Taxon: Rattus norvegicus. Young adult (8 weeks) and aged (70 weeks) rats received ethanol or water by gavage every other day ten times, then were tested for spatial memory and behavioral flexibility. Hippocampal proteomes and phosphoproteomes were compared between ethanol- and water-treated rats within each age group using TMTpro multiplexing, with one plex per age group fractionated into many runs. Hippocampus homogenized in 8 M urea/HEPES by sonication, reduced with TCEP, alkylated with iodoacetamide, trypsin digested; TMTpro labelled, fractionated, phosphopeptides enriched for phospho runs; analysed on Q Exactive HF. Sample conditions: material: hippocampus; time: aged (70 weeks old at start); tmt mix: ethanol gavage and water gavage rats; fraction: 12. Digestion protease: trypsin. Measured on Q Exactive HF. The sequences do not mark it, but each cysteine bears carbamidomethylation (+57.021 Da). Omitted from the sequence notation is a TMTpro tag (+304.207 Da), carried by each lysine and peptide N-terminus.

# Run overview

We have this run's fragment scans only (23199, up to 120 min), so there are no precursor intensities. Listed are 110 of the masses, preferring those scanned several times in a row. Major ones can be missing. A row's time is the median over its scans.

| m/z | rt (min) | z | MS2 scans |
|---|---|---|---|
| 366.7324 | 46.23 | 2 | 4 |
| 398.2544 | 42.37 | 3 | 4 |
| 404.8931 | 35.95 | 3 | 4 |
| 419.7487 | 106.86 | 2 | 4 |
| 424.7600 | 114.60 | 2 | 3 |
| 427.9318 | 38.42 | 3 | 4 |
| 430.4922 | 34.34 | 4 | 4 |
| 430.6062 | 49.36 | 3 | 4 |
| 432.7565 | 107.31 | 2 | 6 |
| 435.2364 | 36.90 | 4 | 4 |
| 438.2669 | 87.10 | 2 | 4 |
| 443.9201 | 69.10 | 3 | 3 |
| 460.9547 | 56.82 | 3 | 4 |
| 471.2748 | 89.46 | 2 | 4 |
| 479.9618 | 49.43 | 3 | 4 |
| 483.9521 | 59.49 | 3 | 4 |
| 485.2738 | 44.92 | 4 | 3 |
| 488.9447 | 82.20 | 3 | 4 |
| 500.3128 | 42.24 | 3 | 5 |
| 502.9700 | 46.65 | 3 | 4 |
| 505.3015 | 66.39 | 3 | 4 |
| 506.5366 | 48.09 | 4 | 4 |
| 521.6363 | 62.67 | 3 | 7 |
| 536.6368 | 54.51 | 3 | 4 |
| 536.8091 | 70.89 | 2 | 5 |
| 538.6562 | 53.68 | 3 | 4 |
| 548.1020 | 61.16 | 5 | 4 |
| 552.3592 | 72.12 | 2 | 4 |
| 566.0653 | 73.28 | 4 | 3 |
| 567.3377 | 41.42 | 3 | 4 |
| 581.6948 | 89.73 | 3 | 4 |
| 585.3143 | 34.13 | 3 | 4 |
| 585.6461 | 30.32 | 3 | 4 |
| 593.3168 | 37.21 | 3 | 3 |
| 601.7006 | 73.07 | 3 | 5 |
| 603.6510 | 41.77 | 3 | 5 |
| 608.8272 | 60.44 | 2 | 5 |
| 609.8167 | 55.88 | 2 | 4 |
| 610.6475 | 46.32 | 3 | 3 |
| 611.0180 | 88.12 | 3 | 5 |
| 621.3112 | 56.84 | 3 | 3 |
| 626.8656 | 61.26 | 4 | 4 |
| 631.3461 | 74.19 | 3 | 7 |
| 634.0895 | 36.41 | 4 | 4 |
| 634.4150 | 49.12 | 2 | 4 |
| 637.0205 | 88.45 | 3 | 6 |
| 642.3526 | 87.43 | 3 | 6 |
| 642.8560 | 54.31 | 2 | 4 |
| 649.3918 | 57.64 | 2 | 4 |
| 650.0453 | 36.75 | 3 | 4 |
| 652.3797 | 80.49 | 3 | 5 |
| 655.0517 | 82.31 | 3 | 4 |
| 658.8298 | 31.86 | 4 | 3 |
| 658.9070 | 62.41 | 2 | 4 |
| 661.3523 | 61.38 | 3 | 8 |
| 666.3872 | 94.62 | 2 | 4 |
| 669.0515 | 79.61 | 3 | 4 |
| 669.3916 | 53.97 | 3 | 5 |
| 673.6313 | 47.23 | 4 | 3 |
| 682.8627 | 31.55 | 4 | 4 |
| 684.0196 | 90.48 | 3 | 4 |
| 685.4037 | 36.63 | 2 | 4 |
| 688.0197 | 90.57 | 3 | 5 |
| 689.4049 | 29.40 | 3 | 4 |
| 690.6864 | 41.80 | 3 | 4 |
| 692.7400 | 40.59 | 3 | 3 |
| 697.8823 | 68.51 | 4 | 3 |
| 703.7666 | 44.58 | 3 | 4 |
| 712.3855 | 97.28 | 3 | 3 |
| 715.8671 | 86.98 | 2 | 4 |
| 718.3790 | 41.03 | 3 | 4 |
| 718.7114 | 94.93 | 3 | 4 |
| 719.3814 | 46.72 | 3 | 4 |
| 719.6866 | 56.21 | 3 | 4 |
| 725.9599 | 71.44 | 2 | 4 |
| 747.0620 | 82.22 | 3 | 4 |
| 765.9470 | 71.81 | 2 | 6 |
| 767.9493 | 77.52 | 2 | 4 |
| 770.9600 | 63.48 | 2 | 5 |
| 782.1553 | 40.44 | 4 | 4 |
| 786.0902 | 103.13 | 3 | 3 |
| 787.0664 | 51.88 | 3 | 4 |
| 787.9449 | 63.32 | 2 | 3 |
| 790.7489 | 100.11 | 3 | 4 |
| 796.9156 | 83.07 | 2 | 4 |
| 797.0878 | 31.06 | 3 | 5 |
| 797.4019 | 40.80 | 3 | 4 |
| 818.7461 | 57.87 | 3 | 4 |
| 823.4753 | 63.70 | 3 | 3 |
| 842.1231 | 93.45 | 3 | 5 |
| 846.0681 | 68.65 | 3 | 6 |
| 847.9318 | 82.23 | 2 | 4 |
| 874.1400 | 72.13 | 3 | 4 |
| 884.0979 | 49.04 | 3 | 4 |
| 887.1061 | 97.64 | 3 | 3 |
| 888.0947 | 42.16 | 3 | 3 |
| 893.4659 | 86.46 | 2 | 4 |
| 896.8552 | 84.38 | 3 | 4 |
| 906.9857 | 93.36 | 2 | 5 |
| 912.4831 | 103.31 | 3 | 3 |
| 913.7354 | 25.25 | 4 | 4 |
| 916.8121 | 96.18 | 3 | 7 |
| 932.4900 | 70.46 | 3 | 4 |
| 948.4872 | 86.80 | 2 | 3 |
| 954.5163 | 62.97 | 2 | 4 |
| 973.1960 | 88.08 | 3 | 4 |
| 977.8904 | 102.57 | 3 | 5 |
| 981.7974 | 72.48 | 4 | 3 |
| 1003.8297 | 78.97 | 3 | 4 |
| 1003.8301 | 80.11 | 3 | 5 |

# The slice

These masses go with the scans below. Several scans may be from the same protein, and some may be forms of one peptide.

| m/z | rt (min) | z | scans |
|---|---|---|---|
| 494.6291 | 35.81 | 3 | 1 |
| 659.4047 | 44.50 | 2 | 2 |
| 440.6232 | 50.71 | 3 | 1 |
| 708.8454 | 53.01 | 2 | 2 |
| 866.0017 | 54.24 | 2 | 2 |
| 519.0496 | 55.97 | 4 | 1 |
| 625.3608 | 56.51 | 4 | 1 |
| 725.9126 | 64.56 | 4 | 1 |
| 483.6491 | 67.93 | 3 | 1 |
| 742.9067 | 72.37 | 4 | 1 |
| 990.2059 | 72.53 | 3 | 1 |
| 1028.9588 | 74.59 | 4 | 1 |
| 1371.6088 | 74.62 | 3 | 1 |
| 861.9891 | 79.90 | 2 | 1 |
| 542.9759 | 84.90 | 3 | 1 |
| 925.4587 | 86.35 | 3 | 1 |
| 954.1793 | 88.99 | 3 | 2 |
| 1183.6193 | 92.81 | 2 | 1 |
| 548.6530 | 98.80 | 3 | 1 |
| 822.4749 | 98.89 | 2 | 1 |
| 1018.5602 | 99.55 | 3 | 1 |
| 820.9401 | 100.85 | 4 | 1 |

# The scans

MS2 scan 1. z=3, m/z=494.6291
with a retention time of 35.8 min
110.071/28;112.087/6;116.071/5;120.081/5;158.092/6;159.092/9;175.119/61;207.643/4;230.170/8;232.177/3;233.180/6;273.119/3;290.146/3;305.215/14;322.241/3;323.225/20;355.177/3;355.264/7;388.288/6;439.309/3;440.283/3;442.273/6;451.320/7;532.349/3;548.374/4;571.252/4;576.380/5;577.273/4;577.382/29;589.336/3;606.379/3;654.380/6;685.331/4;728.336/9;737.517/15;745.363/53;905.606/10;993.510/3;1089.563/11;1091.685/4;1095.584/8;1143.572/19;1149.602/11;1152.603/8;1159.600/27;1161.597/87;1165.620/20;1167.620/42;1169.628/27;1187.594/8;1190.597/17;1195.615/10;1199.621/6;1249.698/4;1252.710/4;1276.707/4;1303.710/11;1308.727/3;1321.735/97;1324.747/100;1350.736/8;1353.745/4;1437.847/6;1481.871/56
Annotation:
y1	175.119
y2	290.146
y4	577.273
y6	745.363
b1	737.517
b3	905.606
b4	1091.685
b6++	654.380
y1-NH3	158.092
y2-NH3	273.119
y6-NH3	728.336
precursor	1481.871
immonium R-NH3	112.087
immonium W	159.092
cleaved tag	305.215
Likeliest peptide: KPAWTDR
ID confidence: high

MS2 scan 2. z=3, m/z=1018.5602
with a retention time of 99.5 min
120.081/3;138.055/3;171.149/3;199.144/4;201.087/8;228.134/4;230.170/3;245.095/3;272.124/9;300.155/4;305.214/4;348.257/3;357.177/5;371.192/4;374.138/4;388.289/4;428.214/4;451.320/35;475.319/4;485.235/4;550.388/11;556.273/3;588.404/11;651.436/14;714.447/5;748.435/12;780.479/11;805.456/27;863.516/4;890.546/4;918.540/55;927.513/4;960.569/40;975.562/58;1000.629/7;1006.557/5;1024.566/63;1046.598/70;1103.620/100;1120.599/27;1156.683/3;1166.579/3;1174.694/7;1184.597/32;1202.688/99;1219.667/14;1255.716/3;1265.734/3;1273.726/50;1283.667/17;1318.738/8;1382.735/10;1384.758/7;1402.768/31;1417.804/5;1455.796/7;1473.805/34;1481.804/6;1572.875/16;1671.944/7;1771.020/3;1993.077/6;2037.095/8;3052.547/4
Annotation:
y1	451.320
y2	550.388
y3	651.436
y4	780.479
y5	927.513
y6	1024.566
y7	1184.597
y8	1283.667
y9	1382.735
y10	1481.804
b2	475.319
b3	588.404
b4	748.435
b5	805.456
b6	918.540
b7	975.562
b8	1046.598
b9	1103.620
b10	1202.688
b11	1273.726
b12	1402.768
b13	1473.805
b14	1572.875
b15	1671.944
b16	1771.020
y5-CH4SO	863.516
y6-CH4SO	960.569
y6-H2O	1006.557
y7-CH4SO	1120.599
y7-H2O	1166.579
y8-CH4SO	1219.667
y9-CH4SO	1318.738
y10-CH4SO	1417.804
b11-H2O	1255.716
b12-H2O	1384.758
b13-H2O	1455.796
a6	890.546
a10	1174.694
internal VV-CO	171.149
internal VV	199.144
internal AE	201.087
internal GLG	228.134
internal PM(+15.99)	245.095
internal AEA	272.124
internal VAE	300.155
internal GVAE	357.177
internal VAEA	371.192
internal PM(+15.99)E	374.138
cleaved tag	305.214
Likeliest peptide: GLLCGLGAGVAEAVVVVCPM(+15.99)ETVK
ID confidence: high

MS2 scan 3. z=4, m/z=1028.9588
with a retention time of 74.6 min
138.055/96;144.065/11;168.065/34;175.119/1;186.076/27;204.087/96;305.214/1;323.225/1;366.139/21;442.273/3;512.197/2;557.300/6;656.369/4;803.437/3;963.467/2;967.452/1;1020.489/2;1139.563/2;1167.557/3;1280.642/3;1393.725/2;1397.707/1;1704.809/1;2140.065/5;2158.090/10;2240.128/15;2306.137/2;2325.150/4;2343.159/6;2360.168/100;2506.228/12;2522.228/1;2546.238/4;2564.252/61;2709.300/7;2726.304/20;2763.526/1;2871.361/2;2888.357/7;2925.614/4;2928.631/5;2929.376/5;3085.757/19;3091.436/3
Annotation:
y1	175.119
b1	442.273
b2	557.300
b3	656.369
b4	803.437
b5	963.467
b6	1020.489
b7	1167.557
b8	1280.642
b9	1393.725
a7	1139.563
oxonium HexNAc fragment	138.055
oxonium HexNAc fragment	144.065
oxonium HexNAc-2H2O	168.065
oxonium HexNAc-H2O	186.076
oxonium HexNAc	204.087
oxonium HexHexNAc	366.139
oxonium HexHexNAcFuc	512.197
Y1	2360.168
Y1+Fuc	2506.228
Y2+Fuc	2709.300
cleaved tag	305.214
Likeliest peptide: HDVFCGFLLCTNLTR carrying about 1956 Da of N-glycan of unsettled composition
ID confidence: fairly high

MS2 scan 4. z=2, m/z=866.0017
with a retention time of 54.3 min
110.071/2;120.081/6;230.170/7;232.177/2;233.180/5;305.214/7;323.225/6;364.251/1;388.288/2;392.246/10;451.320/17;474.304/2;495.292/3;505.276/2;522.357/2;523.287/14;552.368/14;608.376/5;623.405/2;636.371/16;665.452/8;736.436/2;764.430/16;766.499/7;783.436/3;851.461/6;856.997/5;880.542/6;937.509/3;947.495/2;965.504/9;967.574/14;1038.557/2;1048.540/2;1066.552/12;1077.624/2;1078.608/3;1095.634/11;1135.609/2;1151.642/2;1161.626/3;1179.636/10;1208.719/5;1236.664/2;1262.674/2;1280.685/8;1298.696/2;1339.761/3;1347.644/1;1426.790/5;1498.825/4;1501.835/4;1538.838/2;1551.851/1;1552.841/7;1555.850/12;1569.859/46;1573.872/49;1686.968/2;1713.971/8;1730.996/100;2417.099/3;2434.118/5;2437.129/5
Annotation:
y1	451.320
y2	552.368
y3	665.452
y4	766.499
y5	880.542
y6	967.574
y7	1095.634
y8	1208.719
y9	1339.761
b1	392.246
b2	523.287
b3	636.371
b4	764.430
b5	851.461
b6	965.504
b7	1066.552
b8	1179.636
b9	1280.685
y7-H2O	1077.624
y7-NH3	1078.608
b2-H2O	505.276
b6-H2O	947.495
b7-H2O	1048.540
b8-H2O	1161.626
b9-H2O	1262.674
a1	364.251
a2	495.292
a3	608.376
a4	736.436
a6	937.509
a7	1038.557
a8	1151.642
precursor-H2O++	856.997
precursor	1730.996
cleaved tag	305.214
Likeliest peptide: SMIQSNTLTK
ID confidence: high

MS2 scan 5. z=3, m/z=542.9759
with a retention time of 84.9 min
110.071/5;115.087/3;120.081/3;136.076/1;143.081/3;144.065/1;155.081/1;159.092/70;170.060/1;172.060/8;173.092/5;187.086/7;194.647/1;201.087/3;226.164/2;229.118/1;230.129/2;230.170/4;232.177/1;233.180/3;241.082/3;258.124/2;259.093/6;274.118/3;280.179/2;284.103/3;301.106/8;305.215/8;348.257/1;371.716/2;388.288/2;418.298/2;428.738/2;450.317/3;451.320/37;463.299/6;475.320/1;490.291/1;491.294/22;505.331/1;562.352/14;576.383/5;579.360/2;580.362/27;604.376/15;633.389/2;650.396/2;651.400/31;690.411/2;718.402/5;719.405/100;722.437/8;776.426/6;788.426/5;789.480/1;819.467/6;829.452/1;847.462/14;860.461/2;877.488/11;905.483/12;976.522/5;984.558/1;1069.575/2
Annotation:
y1	451.320
y1++	226.164
y2	580.362
y3	651.400
y4	722.437
b1	491.294
b2	604.376
b3	719.405
b4	905.483
b5	976.522
y2-H2O	562.352
y3-H2O	633.389
a1	463.299
a2	576.383
a4	877.488
internal AA-CO	115.087
internal AA	143.081
internal AE-CO	173.092
internal AE	201.087
internal LD	229.118
internal WA-CO	230.129
internal WA	258.124
immonium W	159.092
cleaved tag	305.215
Likeliest peptide: WLDWAAEK
ID confidence: high

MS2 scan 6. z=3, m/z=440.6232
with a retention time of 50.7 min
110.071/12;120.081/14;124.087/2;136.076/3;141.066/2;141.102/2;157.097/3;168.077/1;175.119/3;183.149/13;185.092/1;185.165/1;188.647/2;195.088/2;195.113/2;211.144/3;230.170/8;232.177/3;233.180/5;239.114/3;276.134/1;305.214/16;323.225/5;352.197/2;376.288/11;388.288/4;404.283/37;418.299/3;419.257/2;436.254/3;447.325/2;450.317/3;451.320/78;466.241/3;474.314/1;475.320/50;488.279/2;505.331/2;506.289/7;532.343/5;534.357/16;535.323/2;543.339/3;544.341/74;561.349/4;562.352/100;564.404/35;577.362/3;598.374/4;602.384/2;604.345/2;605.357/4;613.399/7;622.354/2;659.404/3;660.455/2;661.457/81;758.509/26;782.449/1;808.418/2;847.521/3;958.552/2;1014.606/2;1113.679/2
Annotation:
y1	451.320
y2	564.404
y3	661.457
y4	758.509
b1	404.283
b2	475.320
b3	562.352
b4	659.404
b3-H2O	544.341
a1	376.288
a2	447.325
a3	534.357
internal SP-CO	157.097
internal PI-CO	183.149
internal SP	185.092
internal PP	195.113
internal PI	211.144
cleaved tag	305.214
Likeliest peptide: VASPPIK
ID confidence: high

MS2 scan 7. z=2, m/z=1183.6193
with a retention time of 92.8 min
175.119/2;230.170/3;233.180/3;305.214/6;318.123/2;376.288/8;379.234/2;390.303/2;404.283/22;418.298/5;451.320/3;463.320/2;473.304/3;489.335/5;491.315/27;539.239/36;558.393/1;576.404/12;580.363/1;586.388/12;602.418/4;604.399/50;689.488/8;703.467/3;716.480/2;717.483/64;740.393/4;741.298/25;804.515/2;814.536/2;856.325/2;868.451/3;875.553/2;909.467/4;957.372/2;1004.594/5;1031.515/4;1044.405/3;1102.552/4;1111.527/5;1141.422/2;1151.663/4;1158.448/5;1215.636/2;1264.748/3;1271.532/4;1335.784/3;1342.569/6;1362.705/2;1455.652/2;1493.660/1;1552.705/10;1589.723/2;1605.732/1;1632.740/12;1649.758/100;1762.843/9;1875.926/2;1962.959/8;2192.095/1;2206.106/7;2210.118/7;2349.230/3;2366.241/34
Annotation:
y1	175.119
y4	539.239
y6	741.298
y7	856.325
y8	957.372
y9	1044.405
y10	1158.448
y11	1271.532
y12	1342.569
y13	1455.652
y14	1552.705
y15	1649.758
y16	1762.843
y17	1875.926
y18	1962.959
b1	404.283
b2	491.315
b3	604.399
b4	717.483
b5	814.536
y2-NH3	318.123
y10-NH3	1141.422
y15-NH3	1632.740
b2-H2O	473.304
b3-H2O	586.388
a1	376.288
a2	463.320
a3	576.404
a4	689.488
precursor	2366.241
internal PPIA	379.234
cleaved tag	305.214
Likeliest peptide: VSIIPPIALNSTDSDGFCR
ID confidence: high

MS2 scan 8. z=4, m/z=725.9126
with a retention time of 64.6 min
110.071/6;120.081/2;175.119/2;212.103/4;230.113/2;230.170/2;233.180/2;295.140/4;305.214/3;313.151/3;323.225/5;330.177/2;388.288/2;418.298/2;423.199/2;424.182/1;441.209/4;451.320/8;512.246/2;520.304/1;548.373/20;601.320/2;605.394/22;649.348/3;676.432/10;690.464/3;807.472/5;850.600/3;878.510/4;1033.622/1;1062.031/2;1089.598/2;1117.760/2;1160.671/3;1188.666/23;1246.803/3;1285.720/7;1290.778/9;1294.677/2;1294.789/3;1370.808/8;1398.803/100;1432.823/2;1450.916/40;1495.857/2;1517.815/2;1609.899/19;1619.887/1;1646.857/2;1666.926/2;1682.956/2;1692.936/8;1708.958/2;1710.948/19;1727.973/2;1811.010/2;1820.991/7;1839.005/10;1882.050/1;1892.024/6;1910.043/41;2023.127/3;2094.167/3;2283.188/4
Annotation:
y1	451.320
y2	548.373
y3	605.394
y4	676.432
y5	807.472
y6	878.510
b2	520.304
b7	1089.598
b8	1188.666
b9	1285.720
b10	1398.803
b11	1495.857
b12	1609.899
b13	1710.948
b14	1839.005
b15	1910.043
b16	2023.127
b17	2094.167
b13-H2O	1692.936
b14-H2O	1820.991
b15-H2O	1892.024
a8	1160.671
a10	1370.808
a13	1682.956
a14	1811.010
a15	1882.050
internal PN	212.103
internal TQ	230.113
internal PNT-H2O	295.140
internal PNT	313.151
internal PNTQ	441.209
internal PNTQA	512.246
cleaved tag	305.214
Likeliest peptide: SQQRPSTVPLPNTQALAMAGPK
ID confidence: high

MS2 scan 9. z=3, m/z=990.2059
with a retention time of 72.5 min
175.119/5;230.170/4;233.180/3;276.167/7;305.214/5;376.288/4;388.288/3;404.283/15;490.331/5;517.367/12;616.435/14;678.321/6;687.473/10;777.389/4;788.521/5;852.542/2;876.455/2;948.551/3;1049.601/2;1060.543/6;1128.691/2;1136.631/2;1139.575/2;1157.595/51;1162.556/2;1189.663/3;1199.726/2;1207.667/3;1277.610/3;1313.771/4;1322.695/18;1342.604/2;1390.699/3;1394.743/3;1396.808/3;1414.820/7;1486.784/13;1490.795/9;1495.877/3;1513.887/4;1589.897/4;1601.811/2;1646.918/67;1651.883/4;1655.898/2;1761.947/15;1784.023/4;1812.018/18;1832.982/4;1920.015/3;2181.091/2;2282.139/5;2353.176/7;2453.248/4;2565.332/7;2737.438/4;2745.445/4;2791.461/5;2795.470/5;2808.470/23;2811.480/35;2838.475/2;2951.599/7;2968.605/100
Annotation:
y1	175.119
y2	276.167
y5	678.321
y6	777.389
y7	876.455
y9	1060.543
y10	1157.595
y11	1589.897
y12	1646.918
y13	1761.947
y14	1832.982
y15	1920.015
y17	2181.091
y18	2282.139
y19	2353.176
y21	2565.332
b1	404.283
b2	517.367
b3	616.435
b4	687.473
b5	788.521
b6	948.551
b7	1049.601
b8	1136.631
b9	1207.667
b10	1322.695
b12	1812.018
b18++	1189.663
y10-H2O	1139.575
a1	376.288
a12	1784.023
precursor	2968.605
internal GK	490.331
cleaved tag	305.214
Likeliest peptide: VLVATCTSAN(+0.98)GKPPSVVSWETR
ID confidence: high

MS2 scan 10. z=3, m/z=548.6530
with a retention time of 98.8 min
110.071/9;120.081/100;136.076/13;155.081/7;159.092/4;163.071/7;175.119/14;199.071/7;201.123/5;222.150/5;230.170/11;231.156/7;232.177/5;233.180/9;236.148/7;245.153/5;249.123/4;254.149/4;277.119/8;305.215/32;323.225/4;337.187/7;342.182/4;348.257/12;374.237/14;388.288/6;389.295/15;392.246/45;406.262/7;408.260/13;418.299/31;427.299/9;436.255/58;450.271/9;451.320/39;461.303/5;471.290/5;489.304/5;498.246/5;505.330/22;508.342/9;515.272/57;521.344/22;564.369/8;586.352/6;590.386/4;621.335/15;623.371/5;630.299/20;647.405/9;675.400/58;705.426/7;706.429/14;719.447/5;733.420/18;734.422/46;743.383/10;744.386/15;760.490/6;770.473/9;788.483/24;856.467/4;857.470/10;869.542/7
Annotation:
y1	175.119
y4	515.272
y5	630.299
y6	743.383
y7	856.467
b1	418.299
b3	675.400
b4	788.483
y4-NH3	498.246
b4-H2O	770.473
a3	647.405
a4	760.490
immonium W	159.092
cleaved tag	305.215
Likeliest peptide: LEQLLLDGPWR
ID confidence: high

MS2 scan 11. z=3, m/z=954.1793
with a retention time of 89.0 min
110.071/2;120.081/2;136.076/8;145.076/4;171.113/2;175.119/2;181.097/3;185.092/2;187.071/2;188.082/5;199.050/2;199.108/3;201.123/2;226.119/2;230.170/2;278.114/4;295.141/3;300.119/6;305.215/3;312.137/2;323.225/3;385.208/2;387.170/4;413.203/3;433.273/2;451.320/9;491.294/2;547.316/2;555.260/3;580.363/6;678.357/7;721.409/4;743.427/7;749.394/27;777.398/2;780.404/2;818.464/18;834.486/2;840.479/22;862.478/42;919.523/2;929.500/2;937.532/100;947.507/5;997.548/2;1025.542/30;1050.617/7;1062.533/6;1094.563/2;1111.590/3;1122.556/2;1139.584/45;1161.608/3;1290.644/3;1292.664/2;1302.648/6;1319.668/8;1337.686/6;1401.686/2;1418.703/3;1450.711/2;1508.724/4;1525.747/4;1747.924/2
Annotation:
y1	451.320
y2	580.363
y3	743.427
y4	840.479
y5	937.532
y6	1050.617
b1	433.273
b2	547.316
b3	678.357
b4	749.394
b5	862.478
b6	1025.542
b7	1139.584
b9	1337.686
b11	1525.747
y5-H2O	919.523
b7-NH3	1122.556
b9-H2O	1319.668
b10-H2O	1450.711
b11-NH3	1508.724
a5	834.486
a6	997.548
a7	1111.590
internal PT-CO	171.113
internal PT-H2O	181.097
internal PT	199.108
internal YN	278.114
internal PTMG	387.170
immonium Y	136.076
cleaved tag	305.215
Likeliest peptide: QNMAIYNPTMGVSVLPPYEK
ID confidence: high

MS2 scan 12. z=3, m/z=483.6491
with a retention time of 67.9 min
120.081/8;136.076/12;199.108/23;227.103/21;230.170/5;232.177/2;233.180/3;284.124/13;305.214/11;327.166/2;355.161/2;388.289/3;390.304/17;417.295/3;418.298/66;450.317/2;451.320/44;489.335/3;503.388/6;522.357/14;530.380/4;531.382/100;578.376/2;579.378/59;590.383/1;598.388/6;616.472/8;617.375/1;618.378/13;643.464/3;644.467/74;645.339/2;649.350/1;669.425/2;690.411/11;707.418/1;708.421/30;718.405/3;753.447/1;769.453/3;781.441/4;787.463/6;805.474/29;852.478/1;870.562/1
Annotation:
y1	451.320
y2	522.357
y3	579.378
y4	708.421
y5	805.474
b1	418.298
b2	531.382
b3	644.467
b5	870.562
y4-H2O	690.411
y5-H2O	787.463
a1	390.304
a2	503.388
a3	616.472
internal PE-CO	199.108
internal PE	227.103
internal PEG	284.124
internal PEGA	355.161
cleaved tag	305.214
Likeliest peptide: IILPEGAK
ID confidence: high

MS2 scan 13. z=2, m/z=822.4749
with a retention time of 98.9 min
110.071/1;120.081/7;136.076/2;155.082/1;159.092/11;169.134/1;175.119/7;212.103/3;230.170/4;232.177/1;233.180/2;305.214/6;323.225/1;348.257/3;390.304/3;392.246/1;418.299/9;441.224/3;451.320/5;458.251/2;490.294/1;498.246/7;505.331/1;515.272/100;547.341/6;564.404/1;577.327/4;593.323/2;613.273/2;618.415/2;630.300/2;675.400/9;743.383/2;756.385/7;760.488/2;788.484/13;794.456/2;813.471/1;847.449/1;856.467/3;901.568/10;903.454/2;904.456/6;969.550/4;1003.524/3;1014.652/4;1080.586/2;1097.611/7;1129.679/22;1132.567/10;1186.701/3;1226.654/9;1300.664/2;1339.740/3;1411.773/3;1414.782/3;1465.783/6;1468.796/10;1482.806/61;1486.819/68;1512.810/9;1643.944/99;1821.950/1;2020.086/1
Same neutral mass as scan 10, at another charge and at about the same time. The peaks in common include scan 10's b1, b3, b4, y1, y4, y5, y6 and y7.
Annotation:
y1	175.119
y3	458.251
y4	515.272
y5	630.300
y6	743.383
y7	856.467
y8	969.550
y9	1097.611
y10	1226.654
b1	418.299
b2	547.341
b3	675.400
b4	788.484
b5	901.568
b6	1014.652
b7	1129.679
b8	1186.701
y3-NH3	441.224
y4-NH3	498.246
y5-NH3	613.273
y9-NH3	1080.586
a1	390.304
a4	760.488
precursor-H2O++	813.471
precursor	1643.944
internal GP	155.082
immonium W	159.092
cleaved tag	305.214
Likeliest peptide: LEQLLLDGPWR
ID confidence: high

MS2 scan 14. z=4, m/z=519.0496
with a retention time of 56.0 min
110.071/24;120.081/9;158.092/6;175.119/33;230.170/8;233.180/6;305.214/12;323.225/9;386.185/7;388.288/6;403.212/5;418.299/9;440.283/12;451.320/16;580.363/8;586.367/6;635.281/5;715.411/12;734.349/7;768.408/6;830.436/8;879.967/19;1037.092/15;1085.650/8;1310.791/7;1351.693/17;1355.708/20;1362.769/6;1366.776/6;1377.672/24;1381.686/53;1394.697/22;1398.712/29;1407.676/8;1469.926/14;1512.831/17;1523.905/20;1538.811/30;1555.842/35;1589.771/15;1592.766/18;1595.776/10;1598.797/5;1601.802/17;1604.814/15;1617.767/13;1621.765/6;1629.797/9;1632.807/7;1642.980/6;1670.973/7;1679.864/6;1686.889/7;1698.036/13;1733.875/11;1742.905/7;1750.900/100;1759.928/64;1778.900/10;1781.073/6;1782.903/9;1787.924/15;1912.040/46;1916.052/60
Annotation: none
Likeliest peptide: none found

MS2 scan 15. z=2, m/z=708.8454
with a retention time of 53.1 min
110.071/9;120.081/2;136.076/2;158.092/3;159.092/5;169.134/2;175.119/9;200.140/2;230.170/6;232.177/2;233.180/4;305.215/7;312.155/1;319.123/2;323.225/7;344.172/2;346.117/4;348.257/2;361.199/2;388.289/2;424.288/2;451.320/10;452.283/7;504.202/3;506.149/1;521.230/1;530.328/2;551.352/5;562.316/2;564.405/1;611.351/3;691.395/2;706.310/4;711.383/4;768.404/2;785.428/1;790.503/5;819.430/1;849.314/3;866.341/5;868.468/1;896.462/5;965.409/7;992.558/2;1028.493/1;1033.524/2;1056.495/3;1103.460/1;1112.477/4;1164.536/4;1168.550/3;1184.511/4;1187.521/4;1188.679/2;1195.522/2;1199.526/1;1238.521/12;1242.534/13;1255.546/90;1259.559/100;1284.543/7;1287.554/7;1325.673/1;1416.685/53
Annotation:
y1	175.119
y2	361.199
y3	521.230
y5	706.310
y6	866.341
y7	965.409
b1	452.283
b2	551.352
b3	711.383
b4	768.404
b5	896.462
b6	1056.495
y1-NH3	158.092
y2-NH3	344.172
y3-NH3	504.202
y6-NH3	849.314
a1	424.288
a5	868.468
a6	1028.493
precursor	1416.685
immonium F	120.081
immonium W	159.092
cleaved tag	305.215
Likeliest peptide: FVCGQCWR
ID confidence: high

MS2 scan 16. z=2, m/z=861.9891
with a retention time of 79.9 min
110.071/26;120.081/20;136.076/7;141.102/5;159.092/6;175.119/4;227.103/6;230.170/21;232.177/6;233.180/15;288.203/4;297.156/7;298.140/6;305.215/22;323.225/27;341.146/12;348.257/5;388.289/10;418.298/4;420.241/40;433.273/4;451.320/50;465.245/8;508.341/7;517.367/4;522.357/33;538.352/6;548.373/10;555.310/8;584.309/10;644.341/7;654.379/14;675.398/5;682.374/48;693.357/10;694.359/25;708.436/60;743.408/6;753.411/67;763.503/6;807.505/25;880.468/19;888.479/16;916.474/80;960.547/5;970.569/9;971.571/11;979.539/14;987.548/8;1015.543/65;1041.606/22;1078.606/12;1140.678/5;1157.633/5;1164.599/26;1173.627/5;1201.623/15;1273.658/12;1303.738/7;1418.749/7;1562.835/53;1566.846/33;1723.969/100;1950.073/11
Annotation:
y1	451.320
y2	522.357
y3	708.436
y4	807.505
y5	970.569
y6	1041.606
y7	1140.678
y8	1303.738
b1	420.241
b3	682.374
b4	753.411
b5	916.474
b6	1015.543
b7	1201.623
a2	555.310
a3	654.379
a5	888.479
a6	987.548
a7	1173.627
immonium Y	136.076
immonium W	159.092
cleaved tag	305.215
y5 isotope	971.571
Likeliest peptide: DYVAYVWAK
ID confidence: high

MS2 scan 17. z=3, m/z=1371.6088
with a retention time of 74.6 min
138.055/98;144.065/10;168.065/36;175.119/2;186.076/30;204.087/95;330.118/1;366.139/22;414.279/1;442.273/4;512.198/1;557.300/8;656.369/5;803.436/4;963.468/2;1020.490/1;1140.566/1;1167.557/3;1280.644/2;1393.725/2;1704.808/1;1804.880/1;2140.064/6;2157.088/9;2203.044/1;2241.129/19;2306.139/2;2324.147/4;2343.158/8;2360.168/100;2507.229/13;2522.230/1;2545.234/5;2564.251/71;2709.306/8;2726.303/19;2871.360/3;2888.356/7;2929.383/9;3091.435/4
Annotation:
y1	175.119
b1	442.273
b2	557.300
b3	656.369
b4	803.436
b5	963.468
b6	1020.490
b7	1167.557
b8	1280.644
b9	1393.725
a1	414.279
oxonium HexNAc fragment	138.055
oxonium HexNAc fragment	144.065
oxonium HexNAc-2H2O	168.065
oxonium HexNAc-H2O	186.076
oxonium HexNAc	204.087
oxonium HexHexNAc	366.139
oxonium HexHexNAcFuc	512.198
Y0	2157.088
Y1	2360.168
Y2+Fuc	2709.306
Likeliest peptide: HDVFCGFLLCTNLTR with an N-glycan of about 1956 Da, composition not settled
ID confidence: fairly high

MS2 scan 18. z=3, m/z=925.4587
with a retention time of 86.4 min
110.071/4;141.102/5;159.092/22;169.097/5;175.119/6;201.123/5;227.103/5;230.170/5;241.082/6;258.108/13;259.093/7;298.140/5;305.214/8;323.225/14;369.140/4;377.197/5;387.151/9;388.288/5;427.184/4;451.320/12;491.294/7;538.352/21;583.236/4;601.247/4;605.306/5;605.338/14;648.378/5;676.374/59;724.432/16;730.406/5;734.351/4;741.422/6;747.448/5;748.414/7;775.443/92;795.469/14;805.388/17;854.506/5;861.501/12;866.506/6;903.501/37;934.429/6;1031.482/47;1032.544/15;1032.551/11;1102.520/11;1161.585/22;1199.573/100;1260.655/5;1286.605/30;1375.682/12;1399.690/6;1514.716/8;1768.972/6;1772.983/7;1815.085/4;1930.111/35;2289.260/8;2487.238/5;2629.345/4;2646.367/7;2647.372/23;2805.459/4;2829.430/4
Annotation:
y1	175.119
y3	377.197
y5	605.306
y6	734.351
y7	805.388
y8	934.429
y9	1031.482
y10	1102.520
y11	1199.573
y12	1286.605
y13	1399.690
y14	1514.716
b1	491.294
b2	605.338
b3	676.374
b4	775.443
b5	903.501
b6	1032.544
b7	1161.585
b8	1260.655
b9	1375.682
a3	648.378
a4	747.448
internal PA-CO	141.102
internal PA	169.097
internal LS	201.123
internal PE	227.103
internal EE-H2O	241.082
internal QE	258.108
internal EE	259.093
internal APE	298.140
internal QEE-H2O	369.140
internal QEE	387.151
internal PEAE	427.184
immonium W	159.092
cleaved tag	305.214
Likeliest peptide: WNAVQEEVDLSPAPEAEVEAMR
ID confidence: high

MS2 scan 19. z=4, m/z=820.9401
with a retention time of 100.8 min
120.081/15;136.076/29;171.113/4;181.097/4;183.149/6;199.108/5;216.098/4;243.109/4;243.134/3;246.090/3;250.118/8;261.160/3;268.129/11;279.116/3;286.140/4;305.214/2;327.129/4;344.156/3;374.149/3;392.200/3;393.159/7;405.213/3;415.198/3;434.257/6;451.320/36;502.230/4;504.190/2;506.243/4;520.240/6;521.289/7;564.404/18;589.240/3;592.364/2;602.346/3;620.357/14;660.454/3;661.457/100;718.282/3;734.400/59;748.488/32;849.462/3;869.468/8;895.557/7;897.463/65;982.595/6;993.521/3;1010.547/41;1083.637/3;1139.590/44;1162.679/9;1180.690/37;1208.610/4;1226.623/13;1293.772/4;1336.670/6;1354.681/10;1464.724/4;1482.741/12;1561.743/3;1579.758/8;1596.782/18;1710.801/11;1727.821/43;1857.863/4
Annotation:
y1	451.320
y2	564.404
y3	661.457
y4	748.488
y5	895.557
y6	982.595
y7	1083.637
y8	1180.690
y9	1293.772
b1	434.257
b2	521.289
b3	620.357
b4	734.400
b5	897.463
b6	1010.547
b7	1139.590
b8	1226.623
b9	1354.681
b10	1482.741
b11	1596.782
b12	1727.821
y8-H2O	1162.679
b3-H2O	602.346
b6-NH3	993.521
b8-H2O	1208.610
b9-H2O	1336.670
b10-H2O	1464.724
b11-NH3	1579.758
b12-NH3	1710.801
b13-NH3	1857.863
a3	592.364
a5	869.468
internal PT-CO	171.113
internal PT-H2O	181.097
internal PT	199.108
internal SQ	216.098
internal QN	243.109
internal LE	243.134
internal NM	246.090
internal FL	261.160
internal PTS-H2O	268.129
internal MF	279.116
internal PTS	286.140
internal SQQ	344.156
internal QNM	374.149
internal MFL	392.200
internal NMF	393.159
internal NMFL	506.243
internal NYLE	520.240
immonium F	120.081
immonium Y	136.076
cleaved tag	305.214
Likeliest peptide: ESVNYLESQQNMFLIPTSFSPLK
ID confidence: high

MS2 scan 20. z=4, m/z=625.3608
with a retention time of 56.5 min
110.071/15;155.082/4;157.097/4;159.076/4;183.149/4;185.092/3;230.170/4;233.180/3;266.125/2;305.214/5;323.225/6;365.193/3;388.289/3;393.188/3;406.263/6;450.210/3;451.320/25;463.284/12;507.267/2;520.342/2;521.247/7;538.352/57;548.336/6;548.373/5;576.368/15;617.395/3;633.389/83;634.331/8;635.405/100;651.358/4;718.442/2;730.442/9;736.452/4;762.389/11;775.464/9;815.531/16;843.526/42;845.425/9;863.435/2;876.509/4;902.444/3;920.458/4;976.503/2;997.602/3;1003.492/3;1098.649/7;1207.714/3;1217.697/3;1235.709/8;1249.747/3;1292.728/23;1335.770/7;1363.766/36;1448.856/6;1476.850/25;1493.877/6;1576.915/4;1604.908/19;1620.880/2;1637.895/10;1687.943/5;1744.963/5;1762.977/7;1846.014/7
Annotation:
y1	451.320
y2	538.352
y3	635.405
y4	736.452
b1	406.263
b2	463.284
b3	576.368
b4	633.389
b5	730.442
b6	843.526
b8	997.602
b9	1098.649
b10	1235.709
b11	1292.728
b12	1363.766
b13	1476.850
b14	1604.908
b16	1762.977
y2-H2O	520.342
y3-H2O	617.395
y4-H2O	718.442
y5-H2O	775.464
y6-H2O	876.509
y14-H2O	1637.895
b10-H2O	1217.697
b15-H2O	1687.943
b16-H2O	1744.963
b17-H2O	1846.014
a3	548.373
a6	815.531
a10	1207.714
a12	1335.770
a13	1448.856
a14	1576.915
internal GP	155.082
internal PS-CO	157.097
internal GT	159.076
internal PS	185.092
internal HGA	266.125
internal PGTH	393.188
internal PGTHG	450.210
internal PGTHGA	521.247
immonium H	110.071
cleaved tag	305.214
Likeliest peptide: TGLGPLPGTHGALQTGTPSK
ID confidence: high

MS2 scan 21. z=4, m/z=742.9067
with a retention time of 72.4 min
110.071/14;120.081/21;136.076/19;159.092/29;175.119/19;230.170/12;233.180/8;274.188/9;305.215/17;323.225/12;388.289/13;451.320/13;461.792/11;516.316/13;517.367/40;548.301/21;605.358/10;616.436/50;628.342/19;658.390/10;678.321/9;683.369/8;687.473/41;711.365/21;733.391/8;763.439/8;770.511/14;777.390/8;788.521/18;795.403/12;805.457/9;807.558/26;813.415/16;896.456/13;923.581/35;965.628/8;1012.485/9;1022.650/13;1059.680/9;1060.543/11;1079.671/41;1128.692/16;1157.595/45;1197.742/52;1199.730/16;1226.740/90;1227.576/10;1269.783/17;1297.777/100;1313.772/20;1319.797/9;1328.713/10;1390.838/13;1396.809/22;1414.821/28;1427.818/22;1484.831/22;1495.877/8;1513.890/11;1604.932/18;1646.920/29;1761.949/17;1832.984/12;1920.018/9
Same neutral mass as scan 9, at another charge and at about the same time. The peaks in common include scan 9's y5, y6, y9, y10, y12, y13, y14 and y15.
Annotation:
y1	175.119
y5	678.321
y6	777.390
y9	1060.543
y10	1157.595
y12	1646.920
y13	1761.949
y14	1832.984
y15	1920.018
b2	517.367
b3	616.436
b4	687.473
b5	788.521
b5-H2O	770.511
internal N(+0.98)GK	605.358
immonium W	159.092
cleaved tag	305.215
Likeliest peptide: VLVATCTSAN(+0.98)GKPPSVVSWETR
ID confidence: high

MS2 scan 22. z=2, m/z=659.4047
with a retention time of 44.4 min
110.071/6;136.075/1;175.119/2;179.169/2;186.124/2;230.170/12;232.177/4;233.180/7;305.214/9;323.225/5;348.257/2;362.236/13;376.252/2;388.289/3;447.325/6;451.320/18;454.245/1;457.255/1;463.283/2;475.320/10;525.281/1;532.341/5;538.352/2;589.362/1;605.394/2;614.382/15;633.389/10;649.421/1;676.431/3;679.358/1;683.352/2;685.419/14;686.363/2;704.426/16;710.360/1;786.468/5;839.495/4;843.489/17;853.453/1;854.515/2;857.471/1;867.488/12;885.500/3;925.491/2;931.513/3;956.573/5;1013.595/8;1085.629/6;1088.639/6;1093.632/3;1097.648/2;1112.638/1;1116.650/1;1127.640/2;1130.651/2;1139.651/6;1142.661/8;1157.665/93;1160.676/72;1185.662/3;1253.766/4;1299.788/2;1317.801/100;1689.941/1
Annotation:
y1	451.320
y2	614.382
y3	685.419
y4	786.468
y5	843.489
y6	956.573
b1	362.236
b2	475.320
b3	532.341
b4	633.389
b5	704.426
b6	867.488
a2	447.325
a4	605.394
a5	676.431
a6	839.495
precursor	1317.801
immonium Y	136.075
cleaved tag	305.214
Likeliest peptide: GIGTAYK
ID confidence: high

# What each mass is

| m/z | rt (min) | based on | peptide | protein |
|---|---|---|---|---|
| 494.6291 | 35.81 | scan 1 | KPAWTDR | Inpp5j |
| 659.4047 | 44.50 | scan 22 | GIGTAYK | Cdc42bpb |
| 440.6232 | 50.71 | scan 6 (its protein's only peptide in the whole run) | VASPPIK | Ppat (rests on one peptide) |
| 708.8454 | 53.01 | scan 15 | FVCGQCWR | Zc3h7b |
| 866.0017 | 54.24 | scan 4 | SMIQSNTLTK | Cdc42bpb |
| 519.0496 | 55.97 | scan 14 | unknown | - |
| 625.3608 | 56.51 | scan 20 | TGLGPLPGTHGALQTGTPSK | Inpp5j |
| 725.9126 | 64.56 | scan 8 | SQQRPSTVPLPNTQALAMAGPK | Cdc42bpb |
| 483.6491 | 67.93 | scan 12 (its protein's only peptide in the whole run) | IILPEGAK | Rpn1 (rests on one peptide) |
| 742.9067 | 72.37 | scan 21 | VLVATCTSAN(+0.98)GKPPSVVSWETR | Nectin1 |
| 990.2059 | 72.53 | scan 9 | VLVATCTSAN(+0.98)GKPPSVVSWETR | Nectin1 |
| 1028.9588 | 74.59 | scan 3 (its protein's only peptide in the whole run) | HDVFCGFLLCTNLTR with an N-glycan of about 1956 Da, composition not settled | Adam23 (rests on one peptide) |
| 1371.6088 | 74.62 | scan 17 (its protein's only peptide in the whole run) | HDVFCGFLLCTNLTR with an N-glycan of about 1956 Da, composition not settled | Adam23 (rests on one peptide) |
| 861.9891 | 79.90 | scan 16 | DYVAYVWAK | Inpp5j |
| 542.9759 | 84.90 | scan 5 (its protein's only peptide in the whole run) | WLDWAAEK | Slc15a2 (rests on one peptide) |
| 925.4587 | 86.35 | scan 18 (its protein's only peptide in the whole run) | WNAVQEEVDLSPAPEAEVEAMR | Aar2 (rests on one peptide) |
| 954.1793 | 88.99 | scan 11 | QNMAIYNPTMGVSVLPPYEK | Nectin1 |
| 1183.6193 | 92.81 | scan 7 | VSIIPPIALNSTDSDGFCR | Dgkh |
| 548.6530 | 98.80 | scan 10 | LEQLLLDGPWR | Cdc42bpb |
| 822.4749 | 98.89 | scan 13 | LEQLLLDGPWR | Cdc42bpb |
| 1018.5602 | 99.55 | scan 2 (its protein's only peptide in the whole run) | GLLCGLGAGVAEAVVVVCPM(+15.99)ETVK | Slc25a1 (rests on one peptide) |
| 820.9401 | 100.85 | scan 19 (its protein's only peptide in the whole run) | ESVNYLESQQNMFLIPTSFSPLK | Nipsnap3b (rests on one peptide) |

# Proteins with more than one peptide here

- Scans 1, 16 and 20: 3 peptides of Phosphatidylinositol 4,5-bisphosphate 5-phosphatase A (Inpp5j, Q9JMC1). These scans cover residues 16-35, 670-676 and 780-788 of its 1001 residues.
- Scans 4, 8, 10, 13 and 22: 4 peptides of Serine/threonine-protein kinase MRCK beta (Cdc42bpb, Q7TT49). These scans cover residues 10-20, 417-426, 1002-1023 and 1094-1100 of its 1713 residues.
- Scans 9, 11 and 21: 2 peptides of Nectin-1 (Nectin1, A6J3U6). These scans cover residues 76-95 and 167-188 of its 515 residues.